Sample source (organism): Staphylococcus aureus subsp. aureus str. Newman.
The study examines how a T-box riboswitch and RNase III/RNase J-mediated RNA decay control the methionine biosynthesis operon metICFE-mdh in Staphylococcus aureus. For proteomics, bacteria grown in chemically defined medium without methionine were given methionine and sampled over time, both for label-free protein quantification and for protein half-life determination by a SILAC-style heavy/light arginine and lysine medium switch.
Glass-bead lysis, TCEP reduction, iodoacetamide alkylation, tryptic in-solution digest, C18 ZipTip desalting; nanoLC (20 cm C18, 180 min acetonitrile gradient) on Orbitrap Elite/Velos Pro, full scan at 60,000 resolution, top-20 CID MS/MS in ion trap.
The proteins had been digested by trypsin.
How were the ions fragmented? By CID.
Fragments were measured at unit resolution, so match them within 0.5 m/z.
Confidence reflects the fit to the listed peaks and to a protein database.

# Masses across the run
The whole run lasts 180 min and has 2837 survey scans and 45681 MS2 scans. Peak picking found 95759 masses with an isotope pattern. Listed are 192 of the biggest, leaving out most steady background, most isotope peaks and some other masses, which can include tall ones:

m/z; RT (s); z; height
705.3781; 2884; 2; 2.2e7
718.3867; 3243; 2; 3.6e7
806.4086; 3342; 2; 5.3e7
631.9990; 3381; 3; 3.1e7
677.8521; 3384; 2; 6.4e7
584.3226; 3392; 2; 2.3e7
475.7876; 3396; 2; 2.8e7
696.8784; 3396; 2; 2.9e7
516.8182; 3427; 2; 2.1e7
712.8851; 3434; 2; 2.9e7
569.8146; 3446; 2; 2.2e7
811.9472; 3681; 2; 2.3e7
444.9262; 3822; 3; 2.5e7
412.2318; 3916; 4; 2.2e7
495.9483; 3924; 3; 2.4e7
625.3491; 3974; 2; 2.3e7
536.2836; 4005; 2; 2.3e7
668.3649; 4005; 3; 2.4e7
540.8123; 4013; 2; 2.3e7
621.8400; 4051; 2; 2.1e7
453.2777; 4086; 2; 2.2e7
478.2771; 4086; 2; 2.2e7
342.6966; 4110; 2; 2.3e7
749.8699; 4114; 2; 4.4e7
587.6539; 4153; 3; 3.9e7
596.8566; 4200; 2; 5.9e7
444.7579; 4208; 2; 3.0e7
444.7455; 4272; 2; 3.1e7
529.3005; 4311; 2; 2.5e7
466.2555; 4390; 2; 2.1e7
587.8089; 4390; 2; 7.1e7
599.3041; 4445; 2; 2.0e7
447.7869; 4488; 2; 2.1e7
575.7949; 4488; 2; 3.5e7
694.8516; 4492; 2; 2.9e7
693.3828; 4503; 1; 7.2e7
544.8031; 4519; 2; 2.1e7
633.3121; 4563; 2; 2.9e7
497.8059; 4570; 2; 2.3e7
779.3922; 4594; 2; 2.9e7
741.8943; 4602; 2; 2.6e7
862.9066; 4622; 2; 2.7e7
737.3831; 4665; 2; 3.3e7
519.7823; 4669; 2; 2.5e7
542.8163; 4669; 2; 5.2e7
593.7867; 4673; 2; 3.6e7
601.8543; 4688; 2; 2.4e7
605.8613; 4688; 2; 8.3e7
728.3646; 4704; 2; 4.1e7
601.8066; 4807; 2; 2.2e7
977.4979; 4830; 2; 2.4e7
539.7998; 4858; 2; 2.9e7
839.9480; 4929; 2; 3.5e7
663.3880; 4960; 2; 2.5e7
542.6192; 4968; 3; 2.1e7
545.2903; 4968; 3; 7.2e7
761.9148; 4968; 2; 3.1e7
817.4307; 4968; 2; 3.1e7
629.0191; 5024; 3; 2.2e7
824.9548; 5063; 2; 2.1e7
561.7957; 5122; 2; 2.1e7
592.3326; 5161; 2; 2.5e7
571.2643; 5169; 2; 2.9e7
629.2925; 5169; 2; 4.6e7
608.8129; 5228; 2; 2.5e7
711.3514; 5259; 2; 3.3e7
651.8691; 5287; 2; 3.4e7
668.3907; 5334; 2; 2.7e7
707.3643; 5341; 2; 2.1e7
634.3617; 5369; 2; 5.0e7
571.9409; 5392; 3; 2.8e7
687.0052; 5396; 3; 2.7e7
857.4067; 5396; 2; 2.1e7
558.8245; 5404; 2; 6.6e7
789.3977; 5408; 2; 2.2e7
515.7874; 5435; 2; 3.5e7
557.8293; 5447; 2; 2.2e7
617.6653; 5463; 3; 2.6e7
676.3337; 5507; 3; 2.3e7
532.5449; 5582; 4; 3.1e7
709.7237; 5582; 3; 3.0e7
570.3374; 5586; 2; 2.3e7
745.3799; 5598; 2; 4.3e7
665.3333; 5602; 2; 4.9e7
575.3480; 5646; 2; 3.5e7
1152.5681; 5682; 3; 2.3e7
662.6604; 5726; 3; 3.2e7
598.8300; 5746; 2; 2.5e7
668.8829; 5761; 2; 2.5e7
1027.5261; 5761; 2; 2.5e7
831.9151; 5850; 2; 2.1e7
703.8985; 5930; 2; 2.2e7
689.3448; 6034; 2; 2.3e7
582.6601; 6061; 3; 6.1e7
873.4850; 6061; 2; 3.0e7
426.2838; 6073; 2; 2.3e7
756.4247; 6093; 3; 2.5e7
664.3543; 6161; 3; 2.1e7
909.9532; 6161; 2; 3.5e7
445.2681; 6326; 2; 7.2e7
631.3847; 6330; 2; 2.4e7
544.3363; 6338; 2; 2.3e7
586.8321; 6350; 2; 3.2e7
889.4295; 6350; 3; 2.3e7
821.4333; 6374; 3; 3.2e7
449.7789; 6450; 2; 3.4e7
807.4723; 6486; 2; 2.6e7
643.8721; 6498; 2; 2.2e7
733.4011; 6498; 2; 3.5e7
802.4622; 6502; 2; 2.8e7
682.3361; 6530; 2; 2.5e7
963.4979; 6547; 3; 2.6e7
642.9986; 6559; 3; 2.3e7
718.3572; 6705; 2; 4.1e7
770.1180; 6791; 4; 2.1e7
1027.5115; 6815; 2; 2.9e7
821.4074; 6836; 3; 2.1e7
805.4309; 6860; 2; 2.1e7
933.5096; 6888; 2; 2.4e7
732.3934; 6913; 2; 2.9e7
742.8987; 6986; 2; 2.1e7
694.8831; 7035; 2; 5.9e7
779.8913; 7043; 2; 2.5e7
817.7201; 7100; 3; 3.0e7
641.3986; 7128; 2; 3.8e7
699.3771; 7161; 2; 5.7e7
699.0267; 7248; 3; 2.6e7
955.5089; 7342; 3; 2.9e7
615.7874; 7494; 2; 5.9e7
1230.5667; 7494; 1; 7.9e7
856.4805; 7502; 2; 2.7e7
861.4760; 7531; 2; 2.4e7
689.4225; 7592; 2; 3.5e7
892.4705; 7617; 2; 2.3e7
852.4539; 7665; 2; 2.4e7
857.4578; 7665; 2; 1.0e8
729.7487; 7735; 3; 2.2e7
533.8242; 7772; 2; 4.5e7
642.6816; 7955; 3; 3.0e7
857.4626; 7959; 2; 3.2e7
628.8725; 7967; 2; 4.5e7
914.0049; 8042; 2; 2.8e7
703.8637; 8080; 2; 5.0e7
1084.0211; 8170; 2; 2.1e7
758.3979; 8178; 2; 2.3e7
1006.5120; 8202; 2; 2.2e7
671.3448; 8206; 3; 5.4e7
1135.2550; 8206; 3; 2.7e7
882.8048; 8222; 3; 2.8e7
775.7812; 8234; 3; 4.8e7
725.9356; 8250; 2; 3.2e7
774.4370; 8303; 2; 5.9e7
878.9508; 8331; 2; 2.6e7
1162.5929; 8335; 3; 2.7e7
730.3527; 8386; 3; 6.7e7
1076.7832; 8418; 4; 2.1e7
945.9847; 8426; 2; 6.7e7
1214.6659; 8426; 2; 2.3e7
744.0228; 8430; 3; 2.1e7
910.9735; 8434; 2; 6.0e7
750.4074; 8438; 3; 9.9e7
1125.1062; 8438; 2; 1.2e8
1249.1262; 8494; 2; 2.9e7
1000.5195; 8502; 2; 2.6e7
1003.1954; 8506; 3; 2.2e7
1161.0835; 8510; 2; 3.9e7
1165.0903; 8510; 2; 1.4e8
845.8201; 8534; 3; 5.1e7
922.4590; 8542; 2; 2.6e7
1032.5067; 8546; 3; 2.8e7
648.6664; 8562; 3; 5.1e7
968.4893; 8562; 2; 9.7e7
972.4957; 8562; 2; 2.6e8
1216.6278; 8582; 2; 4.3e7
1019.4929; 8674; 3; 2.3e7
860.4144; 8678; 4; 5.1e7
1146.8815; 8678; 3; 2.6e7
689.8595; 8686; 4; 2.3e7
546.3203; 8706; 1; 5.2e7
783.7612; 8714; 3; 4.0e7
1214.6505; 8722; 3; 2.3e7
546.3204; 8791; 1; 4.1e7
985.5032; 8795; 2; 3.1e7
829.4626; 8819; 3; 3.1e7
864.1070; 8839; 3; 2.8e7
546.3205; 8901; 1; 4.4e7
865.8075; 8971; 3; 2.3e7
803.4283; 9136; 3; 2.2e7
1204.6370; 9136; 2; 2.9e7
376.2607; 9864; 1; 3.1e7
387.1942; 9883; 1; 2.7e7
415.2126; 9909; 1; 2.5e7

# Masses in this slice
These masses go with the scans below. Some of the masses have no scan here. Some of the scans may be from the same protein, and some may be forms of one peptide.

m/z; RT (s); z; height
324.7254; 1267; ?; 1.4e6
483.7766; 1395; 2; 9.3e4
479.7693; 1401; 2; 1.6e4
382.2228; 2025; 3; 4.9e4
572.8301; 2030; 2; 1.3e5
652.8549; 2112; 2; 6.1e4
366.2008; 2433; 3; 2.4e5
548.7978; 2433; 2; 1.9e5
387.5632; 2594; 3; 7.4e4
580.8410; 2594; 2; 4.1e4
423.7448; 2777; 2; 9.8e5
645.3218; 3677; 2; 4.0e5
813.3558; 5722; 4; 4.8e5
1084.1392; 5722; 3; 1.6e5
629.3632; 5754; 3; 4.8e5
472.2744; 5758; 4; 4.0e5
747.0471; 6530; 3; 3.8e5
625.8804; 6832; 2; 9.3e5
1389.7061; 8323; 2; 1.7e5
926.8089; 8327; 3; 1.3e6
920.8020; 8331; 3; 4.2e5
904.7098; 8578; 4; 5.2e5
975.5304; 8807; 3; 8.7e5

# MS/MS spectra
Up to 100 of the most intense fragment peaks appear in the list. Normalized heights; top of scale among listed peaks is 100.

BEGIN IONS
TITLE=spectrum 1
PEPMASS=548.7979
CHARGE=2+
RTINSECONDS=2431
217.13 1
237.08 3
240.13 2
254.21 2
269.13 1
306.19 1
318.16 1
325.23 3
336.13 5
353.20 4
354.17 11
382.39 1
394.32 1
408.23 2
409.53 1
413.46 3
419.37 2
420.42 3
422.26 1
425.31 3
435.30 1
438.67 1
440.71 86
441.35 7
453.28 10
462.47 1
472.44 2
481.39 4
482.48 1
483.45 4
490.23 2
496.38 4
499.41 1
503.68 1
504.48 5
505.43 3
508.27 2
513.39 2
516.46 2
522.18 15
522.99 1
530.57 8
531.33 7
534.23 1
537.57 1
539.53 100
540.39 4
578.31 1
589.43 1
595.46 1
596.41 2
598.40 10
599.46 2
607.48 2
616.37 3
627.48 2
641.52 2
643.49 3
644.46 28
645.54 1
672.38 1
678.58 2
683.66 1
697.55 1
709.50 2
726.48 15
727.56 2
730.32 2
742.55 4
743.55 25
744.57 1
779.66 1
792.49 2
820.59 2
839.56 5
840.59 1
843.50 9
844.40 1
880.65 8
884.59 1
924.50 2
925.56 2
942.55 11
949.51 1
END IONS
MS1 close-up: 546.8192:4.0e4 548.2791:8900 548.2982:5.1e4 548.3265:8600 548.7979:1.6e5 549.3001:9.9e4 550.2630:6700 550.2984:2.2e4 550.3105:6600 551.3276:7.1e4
Fragment ions: y4 at 481.39; y5 at 644.46; y6 at 743.55; y7 at 880.65; y7 2+ at 440.71; b3 at 354.17; b4 at 453.28; b5 at 616.37; b7 at 843.50; b8 at 942.55; y6-NH3 at 726.48; b3-H2O at 336.13; b5-H2O at 598.40; b8-H2O at 924.50; a4 at 425.31; p-H2O 2+ at 539.53; y4 M+1 at 482.48; b5-H2O M+1 at 599.46; y5 M+1 at 645.54; y6-NH3 M+1 at 727.56; y6 M+1 at 744.57; b7 M+1 at 844.40
Proposed sequence: SEHVYNLVK[Label:13C(6)15N(2)]
Assignment confidence: high

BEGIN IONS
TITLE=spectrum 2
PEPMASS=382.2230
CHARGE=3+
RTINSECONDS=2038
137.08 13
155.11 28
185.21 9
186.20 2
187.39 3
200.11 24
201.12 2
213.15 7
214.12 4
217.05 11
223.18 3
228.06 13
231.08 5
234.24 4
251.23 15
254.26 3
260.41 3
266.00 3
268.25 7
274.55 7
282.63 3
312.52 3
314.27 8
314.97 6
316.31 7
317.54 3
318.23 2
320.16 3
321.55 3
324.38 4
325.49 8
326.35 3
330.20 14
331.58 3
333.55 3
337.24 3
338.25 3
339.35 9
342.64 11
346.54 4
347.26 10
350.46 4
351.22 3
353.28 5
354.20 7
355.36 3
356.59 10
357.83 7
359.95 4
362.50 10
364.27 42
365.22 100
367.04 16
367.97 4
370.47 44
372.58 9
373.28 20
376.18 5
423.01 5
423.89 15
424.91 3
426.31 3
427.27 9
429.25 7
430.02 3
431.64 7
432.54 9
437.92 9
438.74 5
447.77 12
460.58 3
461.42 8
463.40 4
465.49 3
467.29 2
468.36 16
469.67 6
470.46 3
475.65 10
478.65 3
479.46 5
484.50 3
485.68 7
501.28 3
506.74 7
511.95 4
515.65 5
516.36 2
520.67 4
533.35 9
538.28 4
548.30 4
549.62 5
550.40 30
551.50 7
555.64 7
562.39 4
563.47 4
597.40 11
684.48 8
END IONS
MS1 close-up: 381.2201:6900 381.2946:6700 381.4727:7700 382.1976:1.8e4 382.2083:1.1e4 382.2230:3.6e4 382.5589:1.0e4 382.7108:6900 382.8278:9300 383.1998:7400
Fragment ions: y1 at 155.11; y2 at 254.26; y3 at 353.28; y4 at 468.36; y5 at 597.40; y6 at 684.48; y6 2+ at 342.64; y8 2+ at 447.77; b2 at 251.23; b4 at 461.42; b5 at 548.30; b6 2+ at 339.35; y1-H2O at 137.08; b3-H2O or b6-H2O 2+ at 330.20
Proposed sequence: NK[Label:13C(6)15N(2)]PLSEDVVK[Label:13C(6)15N(2)]
Assignment confidence: high

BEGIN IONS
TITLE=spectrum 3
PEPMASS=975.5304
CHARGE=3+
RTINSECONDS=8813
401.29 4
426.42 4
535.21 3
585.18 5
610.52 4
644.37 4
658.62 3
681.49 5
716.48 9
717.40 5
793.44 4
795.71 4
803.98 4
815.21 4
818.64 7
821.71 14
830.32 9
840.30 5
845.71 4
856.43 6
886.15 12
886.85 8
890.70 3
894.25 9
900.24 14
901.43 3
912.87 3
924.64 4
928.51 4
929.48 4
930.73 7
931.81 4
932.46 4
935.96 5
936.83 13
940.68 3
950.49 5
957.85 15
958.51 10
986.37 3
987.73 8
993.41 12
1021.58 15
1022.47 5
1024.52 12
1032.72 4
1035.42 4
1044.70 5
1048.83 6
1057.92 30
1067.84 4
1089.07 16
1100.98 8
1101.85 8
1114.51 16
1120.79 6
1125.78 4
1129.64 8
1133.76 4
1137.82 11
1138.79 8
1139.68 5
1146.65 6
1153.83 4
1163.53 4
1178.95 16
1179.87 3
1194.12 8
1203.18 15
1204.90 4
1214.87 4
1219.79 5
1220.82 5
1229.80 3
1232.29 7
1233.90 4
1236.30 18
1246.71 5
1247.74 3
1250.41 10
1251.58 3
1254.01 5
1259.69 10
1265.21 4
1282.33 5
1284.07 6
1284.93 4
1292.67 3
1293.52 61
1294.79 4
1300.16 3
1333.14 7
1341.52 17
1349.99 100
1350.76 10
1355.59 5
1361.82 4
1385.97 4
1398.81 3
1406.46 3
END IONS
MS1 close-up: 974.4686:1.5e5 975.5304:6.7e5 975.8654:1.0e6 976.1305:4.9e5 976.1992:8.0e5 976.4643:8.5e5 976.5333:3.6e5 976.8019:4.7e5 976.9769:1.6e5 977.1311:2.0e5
Fragment ions: y11 at 1246.71; y16 2+ at 894.25; y23 2+ at 1250.41; b22-H2O 2+ or b11 at 1137.82; y11 M+1 at 1247.74
Proposed sequence: LVNVPALSDVETINNVLTTLNADVTYK[Label:13C(6)15N(2)]
Assignment confidence: low

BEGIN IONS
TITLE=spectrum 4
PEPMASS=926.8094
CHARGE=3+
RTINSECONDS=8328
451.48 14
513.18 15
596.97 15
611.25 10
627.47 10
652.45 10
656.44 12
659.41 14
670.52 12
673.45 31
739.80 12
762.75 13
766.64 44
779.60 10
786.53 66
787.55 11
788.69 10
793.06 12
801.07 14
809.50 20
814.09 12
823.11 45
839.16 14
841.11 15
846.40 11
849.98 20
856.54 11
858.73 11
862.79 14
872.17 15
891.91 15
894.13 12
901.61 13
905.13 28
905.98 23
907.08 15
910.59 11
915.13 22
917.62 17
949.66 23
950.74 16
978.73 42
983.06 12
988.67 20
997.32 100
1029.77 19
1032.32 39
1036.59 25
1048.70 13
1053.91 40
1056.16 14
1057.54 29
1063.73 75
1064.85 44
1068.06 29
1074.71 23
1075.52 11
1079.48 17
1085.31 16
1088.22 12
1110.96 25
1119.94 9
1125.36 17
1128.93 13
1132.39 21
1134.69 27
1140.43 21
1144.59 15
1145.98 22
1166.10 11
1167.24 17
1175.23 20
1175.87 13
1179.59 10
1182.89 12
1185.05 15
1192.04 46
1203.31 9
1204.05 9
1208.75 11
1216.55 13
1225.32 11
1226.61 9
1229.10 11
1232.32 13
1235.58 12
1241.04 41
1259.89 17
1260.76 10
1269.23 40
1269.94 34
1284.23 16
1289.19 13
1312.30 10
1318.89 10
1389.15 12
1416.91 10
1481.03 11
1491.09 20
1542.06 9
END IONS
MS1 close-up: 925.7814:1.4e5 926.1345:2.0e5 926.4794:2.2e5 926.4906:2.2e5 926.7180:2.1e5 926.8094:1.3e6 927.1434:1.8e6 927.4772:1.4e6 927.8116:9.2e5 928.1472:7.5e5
Fragment ions: y6 at 673.45; y7 at 786.53; y8 at 949.66; y9 at 1063.73; y10 at 1134.69; b9 at 978.73; b13 at 1416.91; b14 2+ at 766.64; b15 2+ at 823.11; b16 2+ at 858.73; b18 2+ at 997.32; b19 2+ at 1053.91; b20 2+ at 1110.96; b21 2+ at 1175.23; b22 2+ at 1241.04; b23 2+ at 1269.23; y6-NH3 at 656.44; y7 M+1 at 787.55; y8 M+1 at 950.74; y9 M+1 at 1064.85
Proposed sequence: TLIENAAK[Label:13C(6)15N(2)]EPEIVDLANYINEMGGR[Label:13C(6)15N(4)]
Assignment confidence: high

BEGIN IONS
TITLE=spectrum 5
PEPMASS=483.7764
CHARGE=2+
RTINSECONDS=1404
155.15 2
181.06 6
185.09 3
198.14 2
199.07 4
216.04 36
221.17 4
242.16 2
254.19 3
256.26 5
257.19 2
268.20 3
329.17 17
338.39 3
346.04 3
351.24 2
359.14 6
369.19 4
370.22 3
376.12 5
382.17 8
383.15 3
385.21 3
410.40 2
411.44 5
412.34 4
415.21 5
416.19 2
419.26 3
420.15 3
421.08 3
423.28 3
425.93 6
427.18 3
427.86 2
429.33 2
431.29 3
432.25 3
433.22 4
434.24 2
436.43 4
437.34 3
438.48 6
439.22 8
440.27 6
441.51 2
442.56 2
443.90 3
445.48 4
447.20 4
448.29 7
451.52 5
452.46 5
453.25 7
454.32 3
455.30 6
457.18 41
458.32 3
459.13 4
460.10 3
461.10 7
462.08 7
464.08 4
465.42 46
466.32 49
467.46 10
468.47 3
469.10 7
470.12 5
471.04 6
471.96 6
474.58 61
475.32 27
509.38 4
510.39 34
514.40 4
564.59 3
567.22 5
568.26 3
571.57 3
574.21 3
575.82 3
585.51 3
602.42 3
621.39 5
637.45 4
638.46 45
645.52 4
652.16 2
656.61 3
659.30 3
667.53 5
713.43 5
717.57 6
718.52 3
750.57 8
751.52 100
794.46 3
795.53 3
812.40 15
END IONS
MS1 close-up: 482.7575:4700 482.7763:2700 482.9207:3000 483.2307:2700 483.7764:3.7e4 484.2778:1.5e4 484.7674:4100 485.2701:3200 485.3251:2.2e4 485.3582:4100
Fragment ions: y1 at 155.15; y2 at 254.19; y3 at 382.17; y4 at 453.25; y5 at 510.39; y6 at 638.46; y7 at 751.52; b2 at 216.04; b3 at 329.17; b4 at 457.18; b7 at 713.43; b8 at 812.40; b2-H2O at 198.14; b2-NH3 at 199.07; b4-H2O at 439.22; b6-H2O at 567.22; p-H2O 2+ at 474.58; y3 M+1 at 383.15; b4 M+1 at 458.32
Proposed sequence: SQLQGAQVK[Label:13C(6)15N(2)]
Assignment confidence: high

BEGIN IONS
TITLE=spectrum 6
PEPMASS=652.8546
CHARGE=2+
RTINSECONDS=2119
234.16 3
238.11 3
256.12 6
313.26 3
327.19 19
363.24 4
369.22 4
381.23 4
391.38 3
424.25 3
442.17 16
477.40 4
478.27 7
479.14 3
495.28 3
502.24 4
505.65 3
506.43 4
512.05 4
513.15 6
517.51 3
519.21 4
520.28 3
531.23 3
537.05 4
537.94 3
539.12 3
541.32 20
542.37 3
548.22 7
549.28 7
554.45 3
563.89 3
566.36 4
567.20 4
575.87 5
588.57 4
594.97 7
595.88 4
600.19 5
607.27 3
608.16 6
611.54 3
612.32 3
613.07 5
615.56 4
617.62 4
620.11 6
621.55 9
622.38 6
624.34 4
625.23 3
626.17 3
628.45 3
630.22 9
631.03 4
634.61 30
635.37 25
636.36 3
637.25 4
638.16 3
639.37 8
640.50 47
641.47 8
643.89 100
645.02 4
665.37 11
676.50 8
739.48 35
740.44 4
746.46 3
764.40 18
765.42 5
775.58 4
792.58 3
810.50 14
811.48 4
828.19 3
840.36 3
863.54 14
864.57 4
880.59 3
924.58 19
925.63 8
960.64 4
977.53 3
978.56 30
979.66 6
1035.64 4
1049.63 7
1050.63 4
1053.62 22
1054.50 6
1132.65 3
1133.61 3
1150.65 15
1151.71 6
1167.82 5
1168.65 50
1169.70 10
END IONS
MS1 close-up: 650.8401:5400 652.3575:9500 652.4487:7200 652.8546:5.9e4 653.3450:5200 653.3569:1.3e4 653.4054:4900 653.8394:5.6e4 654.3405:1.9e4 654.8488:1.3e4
Fragment ions: y2 at 256.12; y3 at 327.19; y4 at 442.17; y5 at 541.32; y6 at 640.50; y7 at 739.48; y8 at 810.50; y9 at 924.58; y10 at 1053.62; y11 at 1168.65; b3 at 381.23; b4 at 495.28; b5 at 566.36; b6 at 665.37; b7 at 764.40; b8 at 863.54; b9 at 978.56; b10 at 1049.63; b11 at 1150.65; y4-H2O at 424.25; y8-H2O at 792.58; y10-H2O at 1035.64; b2-H2O at 234.16; b3-H2O at 363.24; b4-NH3 at 478.27; b5-H2O at 548.22; b5-NH3 at 549.28; b7-H2O at 746.46; b11-H2O at 1132.65; p-H2O 2+ at 643.89; y5 M+1 at 542.37; y6 M+1 at 641.47; y7 M+1 at 740.44; b7 M+1 at 765.42; y8 M+1 at 811.48; b8 M+1 at 864.57; y9 M+1 at 925.63; b9 M+1 at 979.66; b10 M+1 at 1050.63; y10 M+1 at 1054.50; b11 M+1 at 1151.71; y11 M+1 at 1169.70
Proposed sequence: K[Label:13C(6)15N(2)]DENAVVVDATK[Label:13C(6)15N(2)]
Assignment confidence: high

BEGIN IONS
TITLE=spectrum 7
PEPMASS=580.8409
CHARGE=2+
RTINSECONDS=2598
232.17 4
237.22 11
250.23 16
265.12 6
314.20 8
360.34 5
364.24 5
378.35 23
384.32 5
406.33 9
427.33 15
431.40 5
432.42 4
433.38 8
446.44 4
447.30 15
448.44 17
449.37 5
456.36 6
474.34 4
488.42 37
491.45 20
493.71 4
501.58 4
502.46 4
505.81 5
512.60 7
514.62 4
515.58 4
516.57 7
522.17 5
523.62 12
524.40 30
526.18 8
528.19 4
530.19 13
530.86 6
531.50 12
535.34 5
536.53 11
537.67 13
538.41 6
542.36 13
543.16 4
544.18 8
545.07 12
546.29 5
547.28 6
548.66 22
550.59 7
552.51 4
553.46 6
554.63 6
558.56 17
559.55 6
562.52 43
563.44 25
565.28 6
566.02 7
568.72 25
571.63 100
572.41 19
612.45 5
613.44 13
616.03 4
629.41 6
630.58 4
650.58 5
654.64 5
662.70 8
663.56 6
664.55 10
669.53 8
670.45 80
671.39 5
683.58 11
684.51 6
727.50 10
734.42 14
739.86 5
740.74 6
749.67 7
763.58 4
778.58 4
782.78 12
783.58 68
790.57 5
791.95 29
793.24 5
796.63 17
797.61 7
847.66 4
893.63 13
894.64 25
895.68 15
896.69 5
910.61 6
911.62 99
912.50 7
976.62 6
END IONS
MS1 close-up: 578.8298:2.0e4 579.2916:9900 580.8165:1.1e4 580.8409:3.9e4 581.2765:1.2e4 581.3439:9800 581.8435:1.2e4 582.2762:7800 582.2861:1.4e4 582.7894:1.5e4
Fragment ions: y2 at 314.20; y3 at 427.33; y4 at 542.36; y5 at 613.44; y6 at 670.45; y7 at 783.58; y8 at 911.62; b2 at 250.23; b3 at 378.35; b4 at 491.45; b7 at 734.42; b8 at 847.66; b9 at 976.62; b3-H2O at 360.34; b4-NH3 at 474.34; b5-NH3 at 531.50; y9 2+ or y4-H2O at 524.40; p-H2O 2+ at 571.63; y4 M+1 at 543.16; y6 M+1 at 671.39; y8 M+1 at 912.50
Proposed sequence: LK[Label:13C(6)15N(2)]QLGADIER[Label:13C(6)15N(4)]
Assignment confidence: high

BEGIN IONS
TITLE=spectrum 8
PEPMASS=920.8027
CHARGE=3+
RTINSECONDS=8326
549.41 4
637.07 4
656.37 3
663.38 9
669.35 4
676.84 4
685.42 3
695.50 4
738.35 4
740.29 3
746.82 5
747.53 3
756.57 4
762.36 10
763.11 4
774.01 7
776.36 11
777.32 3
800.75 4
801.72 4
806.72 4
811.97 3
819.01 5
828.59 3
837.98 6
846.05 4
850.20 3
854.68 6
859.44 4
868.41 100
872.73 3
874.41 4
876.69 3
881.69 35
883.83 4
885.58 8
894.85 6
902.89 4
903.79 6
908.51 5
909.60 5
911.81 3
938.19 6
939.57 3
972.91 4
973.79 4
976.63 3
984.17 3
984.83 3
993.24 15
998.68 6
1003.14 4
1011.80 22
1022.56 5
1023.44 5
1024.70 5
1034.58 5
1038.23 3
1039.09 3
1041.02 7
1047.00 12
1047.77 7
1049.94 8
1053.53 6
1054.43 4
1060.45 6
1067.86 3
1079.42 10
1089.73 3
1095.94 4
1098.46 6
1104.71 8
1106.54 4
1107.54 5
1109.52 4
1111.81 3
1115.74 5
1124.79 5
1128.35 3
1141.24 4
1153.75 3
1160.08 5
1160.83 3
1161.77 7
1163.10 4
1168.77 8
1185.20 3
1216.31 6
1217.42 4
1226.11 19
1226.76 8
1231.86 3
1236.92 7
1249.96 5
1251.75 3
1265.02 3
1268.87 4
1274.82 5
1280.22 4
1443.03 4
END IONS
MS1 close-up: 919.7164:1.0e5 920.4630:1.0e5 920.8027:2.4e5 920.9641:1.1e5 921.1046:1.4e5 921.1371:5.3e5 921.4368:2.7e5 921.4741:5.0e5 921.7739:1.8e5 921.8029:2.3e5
Fragment ions: y6 at 663.38; y7 at 776.36; y8 at 939.57; y9 at 1053.53; b14 2+ at 762.36; b18 2+ at 993.24; a11 at 1168.77; y7 M+1 at 777.32; y9 M+1 at 1054.43
Proposed sequence: TLIENAAKEPEIVDLANYINEMGGR
Assignment confidence: high

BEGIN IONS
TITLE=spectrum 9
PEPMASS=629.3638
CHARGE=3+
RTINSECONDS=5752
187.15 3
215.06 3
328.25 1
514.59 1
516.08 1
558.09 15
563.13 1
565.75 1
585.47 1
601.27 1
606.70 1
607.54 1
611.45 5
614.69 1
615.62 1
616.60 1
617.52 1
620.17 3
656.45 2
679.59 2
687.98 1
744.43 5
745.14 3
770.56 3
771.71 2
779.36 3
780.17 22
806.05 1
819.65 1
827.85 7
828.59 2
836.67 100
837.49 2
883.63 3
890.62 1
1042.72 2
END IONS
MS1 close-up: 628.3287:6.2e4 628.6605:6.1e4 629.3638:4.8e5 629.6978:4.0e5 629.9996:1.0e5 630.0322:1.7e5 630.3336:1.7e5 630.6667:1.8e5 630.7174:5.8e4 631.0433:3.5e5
Fragment ions: y6 at 770.56; y7 at 883.63; y12 2+ at 744.43; y13 2+ at 780.17; y14 2+ at 836.67; y14 3+ at 558.09; b2 at 215.06; b8 at 890.62; a2 at 187.15
Proposed sequence: TIIALQHLLLNYNHSK[Label:13C(6)15N(2)]
Assignment confidence: high

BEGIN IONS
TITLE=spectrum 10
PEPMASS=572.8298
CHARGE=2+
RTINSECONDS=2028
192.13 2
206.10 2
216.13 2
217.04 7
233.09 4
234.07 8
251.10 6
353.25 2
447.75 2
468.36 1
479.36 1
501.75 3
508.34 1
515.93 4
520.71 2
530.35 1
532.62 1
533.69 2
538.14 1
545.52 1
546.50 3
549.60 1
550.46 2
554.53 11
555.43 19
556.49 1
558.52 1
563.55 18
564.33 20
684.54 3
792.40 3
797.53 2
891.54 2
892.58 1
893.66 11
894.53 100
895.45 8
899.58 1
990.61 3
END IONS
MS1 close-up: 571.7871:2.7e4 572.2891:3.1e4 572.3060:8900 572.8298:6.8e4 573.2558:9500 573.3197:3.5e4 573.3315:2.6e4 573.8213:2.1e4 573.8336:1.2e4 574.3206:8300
The same neutral mass as scan 2, at another charge and at about the same time. Recurring here: that scan's b2, y4, y6 and y8 2+.
Fragment ions: y4 at 468.36; y6 at 684.54; y7 at 797.53; y8 at 894.53; y8 2+ at 447.75; y9 2+ at 515.93; b2 at 251.10; b7 at 792.40; b8 at 891.54; b9 at 990.61; b2-H2O at 233.09; b2-NH3 at 234.07; b5-H2O at 530.35; p-H2O 2+ at 563.55; b8 M+1 at 892.58; y8 M+1 at 895.45
Proposed sequence: NK[Label:13C(6)15N(2)]PLSEDVVK[Label:13C(6)15N(2)]
Assignment confidence: high

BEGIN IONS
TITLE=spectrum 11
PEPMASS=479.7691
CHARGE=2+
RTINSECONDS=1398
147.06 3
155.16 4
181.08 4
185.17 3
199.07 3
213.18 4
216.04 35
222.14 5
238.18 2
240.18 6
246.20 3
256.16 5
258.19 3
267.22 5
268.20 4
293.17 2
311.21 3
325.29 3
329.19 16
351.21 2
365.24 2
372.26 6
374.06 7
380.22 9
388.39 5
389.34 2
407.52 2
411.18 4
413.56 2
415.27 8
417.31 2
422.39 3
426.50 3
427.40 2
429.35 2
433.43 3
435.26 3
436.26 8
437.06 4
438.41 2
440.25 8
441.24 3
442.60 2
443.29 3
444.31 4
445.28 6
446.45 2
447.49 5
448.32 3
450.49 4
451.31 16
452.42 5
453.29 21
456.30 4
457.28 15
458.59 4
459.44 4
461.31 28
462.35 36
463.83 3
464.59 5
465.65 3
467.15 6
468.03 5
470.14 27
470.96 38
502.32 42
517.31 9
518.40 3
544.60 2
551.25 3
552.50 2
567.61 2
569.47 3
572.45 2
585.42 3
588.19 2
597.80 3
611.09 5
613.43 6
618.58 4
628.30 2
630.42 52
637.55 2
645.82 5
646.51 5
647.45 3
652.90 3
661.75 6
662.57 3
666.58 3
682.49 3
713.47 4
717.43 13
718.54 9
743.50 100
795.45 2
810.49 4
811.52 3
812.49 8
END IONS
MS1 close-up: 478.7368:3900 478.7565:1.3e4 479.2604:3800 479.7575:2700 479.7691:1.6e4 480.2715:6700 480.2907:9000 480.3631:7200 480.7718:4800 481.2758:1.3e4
Compared with scan 5, the neutral mass is about 8.01 Da lighter. The peaks in common include that scan's b2, b3, b4, b7 and b8. Moved by the same mass: scan 5's y1 to 147.06, y2 to 246.20, y4 to 445.28, y5 to 502.32, y6 to 630.42.
Fragment ions: y1 at 147.06; y2 at 246.20; y4 at 445.28; y5 at 502.32; y6 at 630.42; y7 at 743.50; b2 at 216.04; b3 at 329.19; b4 at 457.28; b6 at 585.42; b7 at 713.47; b8 at 812.49; b2-NH3 at 199.07; b3-H2O at 311.21; b4-NH3 at 440.25; b8-NH3 at 795.45; p-H2O 2+ at 470.96; b4-NH3 M+1 at 441.24; y4 M+1 at 446.45
Proposed sequence: SQLQGAQVK
Assignment confidence: high

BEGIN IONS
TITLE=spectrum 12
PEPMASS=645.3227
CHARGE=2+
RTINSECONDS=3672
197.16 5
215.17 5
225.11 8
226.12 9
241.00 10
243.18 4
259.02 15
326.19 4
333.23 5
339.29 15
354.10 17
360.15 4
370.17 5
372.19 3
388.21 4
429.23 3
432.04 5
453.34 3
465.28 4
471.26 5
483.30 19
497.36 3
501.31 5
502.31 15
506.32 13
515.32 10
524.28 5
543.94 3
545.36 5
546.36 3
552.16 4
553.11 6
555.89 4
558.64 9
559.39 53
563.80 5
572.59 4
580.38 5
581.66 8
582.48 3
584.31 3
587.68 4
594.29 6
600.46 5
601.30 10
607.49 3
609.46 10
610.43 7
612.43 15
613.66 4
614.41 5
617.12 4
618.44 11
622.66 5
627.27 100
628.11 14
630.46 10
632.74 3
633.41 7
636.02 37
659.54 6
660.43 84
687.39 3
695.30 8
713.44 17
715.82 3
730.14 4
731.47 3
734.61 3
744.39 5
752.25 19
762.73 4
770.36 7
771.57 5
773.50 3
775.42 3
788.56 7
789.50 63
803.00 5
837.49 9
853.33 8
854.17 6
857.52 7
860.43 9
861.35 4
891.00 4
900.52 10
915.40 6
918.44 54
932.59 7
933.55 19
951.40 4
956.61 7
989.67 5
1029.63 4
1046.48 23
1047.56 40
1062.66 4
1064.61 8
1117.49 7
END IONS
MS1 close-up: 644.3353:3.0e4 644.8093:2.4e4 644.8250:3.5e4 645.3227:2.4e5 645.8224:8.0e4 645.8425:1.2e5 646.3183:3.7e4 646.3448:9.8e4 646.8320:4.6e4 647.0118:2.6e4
Fragment ions: y2 at 226.12; y3 at 339.29; y4 at 502.31; y5 at 559.39; y6 at 660.43; y7 at 789.50; y8 at 918.44; y9 at 1047.56; b2 at 243.18; b3 at 372.19; b4 at 501.31; b6 at 731.47; b8 at 951.40; b9 at 1064.61; y8-H2O at 900.52; y9-H2O at 1029.63; y9-H2O 2+ at 515.32; b2-H2O at 225.11; b3-H2O at 354.10; b4-H2O at 483.30; b6-H2O at 713.44; b7-H2O at 770.36; b9-H2O at 1046.48; b10-H2O at 1117.49; a2 at 215.17; p-H2O 2+ at 636.02
Proposed sequence: ELEEETGYIAK[Label:13C(6)15N(2)]
Assignment confidence: high

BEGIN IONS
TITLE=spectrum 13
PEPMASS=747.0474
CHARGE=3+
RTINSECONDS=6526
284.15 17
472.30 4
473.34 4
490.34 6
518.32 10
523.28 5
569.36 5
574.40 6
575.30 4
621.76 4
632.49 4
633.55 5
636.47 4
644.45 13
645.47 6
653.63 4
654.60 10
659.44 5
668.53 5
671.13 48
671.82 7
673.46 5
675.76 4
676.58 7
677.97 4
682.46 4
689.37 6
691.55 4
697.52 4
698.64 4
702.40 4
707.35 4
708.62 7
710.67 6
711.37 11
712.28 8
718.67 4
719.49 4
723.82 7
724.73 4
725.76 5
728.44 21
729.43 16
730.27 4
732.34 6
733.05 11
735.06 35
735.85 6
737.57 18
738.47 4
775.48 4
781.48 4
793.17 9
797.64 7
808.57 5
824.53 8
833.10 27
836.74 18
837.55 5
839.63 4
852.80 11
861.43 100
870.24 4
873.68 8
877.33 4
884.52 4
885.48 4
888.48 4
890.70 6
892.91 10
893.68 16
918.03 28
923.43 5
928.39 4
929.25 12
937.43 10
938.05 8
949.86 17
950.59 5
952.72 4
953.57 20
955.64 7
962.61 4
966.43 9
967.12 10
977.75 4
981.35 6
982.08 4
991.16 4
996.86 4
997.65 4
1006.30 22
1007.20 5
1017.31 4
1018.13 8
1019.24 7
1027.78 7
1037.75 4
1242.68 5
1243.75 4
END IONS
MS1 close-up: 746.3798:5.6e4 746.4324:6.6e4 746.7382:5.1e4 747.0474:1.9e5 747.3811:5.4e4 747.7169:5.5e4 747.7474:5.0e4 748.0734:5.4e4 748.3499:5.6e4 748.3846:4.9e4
Fragment ions: y5 at 574.40; y13 2+ at 733.05; y15 2+ at 833.10; y16 2+ at 861.43; y17 2+ at 918.03; y18 2+ at 953.57; y19 2+ at 1018.13; b5 at 518.32; b8 at 775.48; b9 at 888.48
Proposed sequence: GFEALGAEIHLENGNIYANAK[Label:13C(6)15N(2)]
Assignment confidence: high

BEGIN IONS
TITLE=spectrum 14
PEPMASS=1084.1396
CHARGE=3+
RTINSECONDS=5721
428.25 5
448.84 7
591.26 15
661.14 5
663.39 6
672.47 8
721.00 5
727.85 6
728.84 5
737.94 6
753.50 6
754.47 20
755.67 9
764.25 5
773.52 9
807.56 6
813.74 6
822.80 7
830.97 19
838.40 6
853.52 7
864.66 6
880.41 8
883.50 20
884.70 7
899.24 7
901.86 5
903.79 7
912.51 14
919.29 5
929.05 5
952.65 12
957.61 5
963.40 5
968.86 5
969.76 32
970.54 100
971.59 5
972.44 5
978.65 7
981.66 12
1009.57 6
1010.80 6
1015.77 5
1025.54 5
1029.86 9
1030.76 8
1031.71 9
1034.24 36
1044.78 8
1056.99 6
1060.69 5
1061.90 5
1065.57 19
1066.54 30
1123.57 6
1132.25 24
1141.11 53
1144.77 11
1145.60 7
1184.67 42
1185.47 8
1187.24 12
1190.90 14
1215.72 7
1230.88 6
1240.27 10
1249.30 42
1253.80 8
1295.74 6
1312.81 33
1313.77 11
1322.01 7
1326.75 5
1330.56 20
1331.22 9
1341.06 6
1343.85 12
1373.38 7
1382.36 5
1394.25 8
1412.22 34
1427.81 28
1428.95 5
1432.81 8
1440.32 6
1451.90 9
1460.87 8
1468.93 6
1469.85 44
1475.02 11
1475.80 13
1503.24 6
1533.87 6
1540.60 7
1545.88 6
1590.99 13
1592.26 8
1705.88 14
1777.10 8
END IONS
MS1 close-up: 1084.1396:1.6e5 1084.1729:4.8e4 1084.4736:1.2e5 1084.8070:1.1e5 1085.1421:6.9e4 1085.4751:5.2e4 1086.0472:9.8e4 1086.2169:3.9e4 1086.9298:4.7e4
Fragment ions: y3 at 428.25; y5 at 754.47; y6 at 883.50; y7 at 970.54; y9 at 1184.67; y10 at 1312.81; y11 at 1427.81; y12 at 1590.99; y13 at 1705.88; y23 2+ at 1440.32; y24 2+ at 1475.80; b8 at 981.66; b9 at 1144.77; b10 at 1215.72; b11 at 1343.85; b11 2+ at 672.47; b12 2+ at 737.94; b13 at 1545.88; b13 2+ at 773.52; b14 2+ at 830.97; b15 2+ at 912.51; b16 2+ at 969.76; b17 2+ at 1034.24; b19 2+ at 1141.11; b21 2+ at 1249.30; b22 2+ at 1330.56; b23 2+ at 1412.22; b24 2+ at 1469.85; b25 2+ at 1533.87; y8-H2O at 1065.57; y8-NH3 at 1066.54; y10-NH3 at 1295.74; b11-NH3 at 1326.75; b19-H2O 2+ at 1132.25; b21-H2O 2+ at 1240.27; y5 M+1 at 755.67; y6 M+1 at 884.70; y7 M+1 at 971.59; b9 M+1 at 1145.60; y9 M+1 at 1185.47; y10 M+1 at 1313.77; y11 M+1 at 1428.95
Proposed sequence: YHADK[Label:13C(6)15N(2)]ETQYAQMADYDQTISEYYDQR[Label:13C(6)15N(4)]
Assignment confidence: high

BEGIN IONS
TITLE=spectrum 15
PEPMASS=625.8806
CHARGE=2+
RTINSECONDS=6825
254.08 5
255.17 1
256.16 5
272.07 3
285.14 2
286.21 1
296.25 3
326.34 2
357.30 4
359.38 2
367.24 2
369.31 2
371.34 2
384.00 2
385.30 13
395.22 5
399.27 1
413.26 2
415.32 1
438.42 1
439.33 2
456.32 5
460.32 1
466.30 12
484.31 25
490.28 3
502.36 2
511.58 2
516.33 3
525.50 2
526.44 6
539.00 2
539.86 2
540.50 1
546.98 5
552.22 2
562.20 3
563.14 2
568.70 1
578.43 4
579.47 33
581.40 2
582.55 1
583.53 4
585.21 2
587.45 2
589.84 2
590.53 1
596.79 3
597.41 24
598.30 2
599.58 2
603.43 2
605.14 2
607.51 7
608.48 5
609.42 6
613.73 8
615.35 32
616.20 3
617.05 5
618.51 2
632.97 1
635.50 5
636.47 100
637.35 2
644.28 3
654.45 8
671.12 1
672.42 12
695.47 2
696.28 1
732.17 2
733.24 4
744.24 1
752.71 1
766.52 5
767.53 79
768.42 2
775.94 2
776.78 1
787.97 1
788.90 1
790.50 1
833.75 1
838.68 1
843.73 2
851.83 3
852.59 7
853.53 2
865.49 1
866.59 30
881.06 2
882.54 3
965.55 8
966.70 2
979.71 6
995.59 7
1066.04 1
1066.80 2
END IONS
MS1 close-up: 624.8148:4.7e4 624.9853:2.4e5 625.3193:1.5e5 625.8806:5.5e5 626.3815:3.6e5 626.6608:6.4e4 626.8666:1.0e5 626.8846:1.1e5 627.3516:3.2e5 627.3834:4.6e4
Fragment ions: y2 at 256.16; y5 at 579.47; y6 at 636.47; y7 at 767.53; y8 at 866.59; y9 at 979.71; y10 2+ at 546.98; b4 at 385.30; b5 at 484.31; b6 at 615.35; b7 at 672.42; b9 at 882.54; b10 at 995.59; b5-H2O at 466.30; b6-H2O at 597.41; b7-H2O at 654.45; a4 at 357.30; a5 at 456.32; a6 at 587.45; b6-H2O M+1 at 598.30; b6 M+1 at 616.20; y6 M+1 at 637.35; y7 M+1 at 768.42
Proposed sequence: ASILVMGPLLAR[Label:13C(6)15N(4)]
Assignment confidence: high

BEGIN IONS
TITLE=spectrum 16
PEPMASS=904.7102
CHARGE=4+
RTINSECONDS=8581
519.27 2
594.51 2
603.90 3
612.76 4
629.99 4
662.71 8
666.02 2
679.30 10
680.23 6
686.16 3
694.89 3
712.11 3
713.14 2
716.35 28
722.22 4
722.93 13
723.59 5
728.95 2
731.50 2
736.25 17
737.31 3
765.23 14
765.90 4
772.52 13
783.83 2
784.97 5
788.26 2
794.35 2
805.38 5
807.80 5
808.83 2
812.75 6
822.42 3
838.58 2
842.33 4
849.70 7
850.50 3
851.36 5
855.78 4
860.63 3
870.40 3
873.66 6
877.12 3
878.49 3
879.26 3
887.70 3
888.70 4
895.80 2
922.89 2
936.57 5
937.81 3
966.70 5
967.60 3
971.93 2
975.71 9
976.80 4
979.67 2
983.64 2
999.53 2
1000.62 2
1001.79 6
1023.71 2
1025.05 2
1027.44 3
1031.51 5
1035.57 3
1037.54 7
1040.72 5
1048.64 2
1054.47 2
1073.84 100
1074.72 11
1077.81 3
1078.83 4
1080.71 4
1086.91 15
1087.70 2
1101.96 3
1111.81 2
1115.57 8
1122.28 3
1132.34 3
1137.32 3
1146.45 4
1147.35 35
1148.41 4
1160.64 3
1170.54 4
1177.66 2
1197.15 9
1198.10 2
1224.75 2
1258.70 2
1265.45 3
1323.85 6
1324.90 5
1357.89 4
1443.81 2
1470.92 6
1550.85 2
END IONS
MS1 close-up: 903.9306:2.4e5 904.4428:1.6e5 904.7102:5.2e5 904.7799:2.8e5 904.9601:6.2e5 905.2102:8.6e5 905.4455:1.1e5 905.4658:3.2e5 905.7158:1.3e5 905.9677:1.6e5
Fragment ions: y7 at 731.50; y8 at 860.63; y12 at 1258.70; y14 2+ at 722.93; y15 2+ at 772.52; y21 2+ at 1073.84; y21 3+ at 716.35; y22 2+ at 1147.35; y22 3+ at 765.23; b7 at 849.70; b10 at 1224.75; b11 at 1323.85; b12 at 1470.92; b12 2+ at 736.25; b19 2+ at 1086.91; y9 or y19 2+ at 975.71; b11 M+1 at 1324.90
Proposed sequence: VR[Label:13C(6)15N(4)]EILDLPDYVFPVFGMAVGEPADDENGAAK[Label:13C(6)15N(2)]PR[Label:13C(6)15N(4)]
Assignment confidence: high

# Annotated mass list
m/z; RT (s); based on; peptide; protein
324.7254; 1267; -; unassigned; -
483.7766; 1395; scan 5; SQLQGAQVK[Label:13C(6)15N(2)]; murA1
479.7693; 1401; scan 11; SQLQGAQVK; murA1
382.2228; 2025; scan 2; NK[Label:13C(6)15N(2)]PLSEDVVK[Label:13C(6)15N(2)]; NADPH-dependent oxidoreductase (A0A0H3KED1)
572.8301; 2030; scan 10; NK[Label:13C(6)15N(2)]PLSEDVVK[Label:13C(6)15N(2)]; NADPH-dependent oxidoreductase (A0A0H3KED1)
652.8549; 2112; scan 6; K[Label:13C(6)15N(2)]DENAVVVDATK[Label:13C(6)15N(2)]; murA1
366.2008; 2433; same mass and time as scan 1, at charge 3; SEHVYNLVK[Label:13C(6)15N(2)]; NADPH-dependent oxidoreductase (A0A0H3KED1)
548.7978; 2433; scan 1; SEHVYNLVK[Label:13C(6)15N(2)]; NADPH-dependent oxidoreductase (A0A0H3KED1)
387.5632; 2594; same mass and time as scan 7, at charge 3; LK[Label:13C(6)15N(2)]QLGADIER[Label:13C(6)15N(4)]; murA1
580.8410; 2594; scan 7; LK[Label:13C(6)15N(2)]QLGADIER[Label:13C(6)15N(4)]; murA1
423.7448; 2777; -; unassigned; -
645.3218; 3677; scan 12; ELEEETGYIAK[Label:13C(6)15N(2)]; ADP-ribose pyrophosphatase (A0A0H3K893)
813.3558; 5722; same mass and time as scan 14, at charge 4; YHADK[Label:13C(6)15N(2)]ETQYAQMADYDQTISEYYDQR[Label:13C(6)15N(4)]; NADPH-dependent oxidoreductase (A0A0H3KED1)
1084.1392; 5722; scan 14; YHADK[Label:13C(6)15N(2)]ETQYAQMADYDQTISEYYDQR[Label:13C(6)15N(4)]; NADPH-dependent oxidoreductase (A0A0H3KED1)
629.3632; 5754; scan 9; TIIALQHLLLNYNHSK[Label:13C(6)15N(2)]; ADP-ribose pyrophosphatase (A0A0H3K893)
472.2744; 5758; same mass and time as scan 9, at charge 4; TIIALQHLLLNYNHSK[Label:13C(6)15N(2)]; ADP-ribose pyrophosphatase (A0A0H3K893)
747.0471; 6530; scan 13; GFEALGAEIHLENGNIYANAK[Label:13C(6)15N(2)]; murA1
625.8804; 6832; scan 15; ASILVMGPLLAR[Label:13C(6)15N(4)]; murA1
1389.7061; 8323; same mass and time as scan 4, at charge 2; TLIENAAK[Label:13C(6)15N(2)]EPEIVDLANYINEMGGR[Label:13C(6)15N(4)]; murA1
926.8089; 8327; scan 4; TLIENAAK[Label:13C(6)15N(2)]EPEIVDLANYINEMGGR[Label:13C(6)15N(4)]; murA1
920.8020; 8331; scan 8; TLIENAAKEPEIVDLANYINEMGGR; murA1
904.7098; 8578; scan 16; VR[Label:13C(6)15N(4)]EILDLPDYVFPVFGMAVGEPADDENGAAK[Label:13C(6)15N(2)]PR[Label:13C(6)15N(4)]; NADPH-dependent oxidoreductase (A0A0H3KED1)
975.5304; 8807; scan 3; LVNVPALSDVETINNVLTTLNADVTYK[Label:13C(6)15N(2)] (only a guess); murA1, if the peptide is right

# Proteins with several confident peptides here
- Scans 1, 2, 10, 14 and 16: 4 peptides of NADPH-dependent oxidoreductase (NWMN_0373, A0A0H3KED1). These scans cover residues 2-10, 20-29, 145-177 and 189-214 of its 251 residues.
- Scans 4, 5, 6, 7, 8, 11, 13 and 15: 6 peptides of UDP-N-acetylglucosamine 1-carboxyvinyltransferase 1 (murA1, Q931H5). These scans cover residues 69-80, 96-107, 132-152, 184-208, 361-369 and 409-418 of its 421 residues. Scan 3 may belong here too.
- Scans 9 and 12: 2 peptides of ADP-ribose pyrophosphatase (NWMN_1407, A0A0H3K893). These scans cover residues 91-101 and 165-180 of its 180 residues.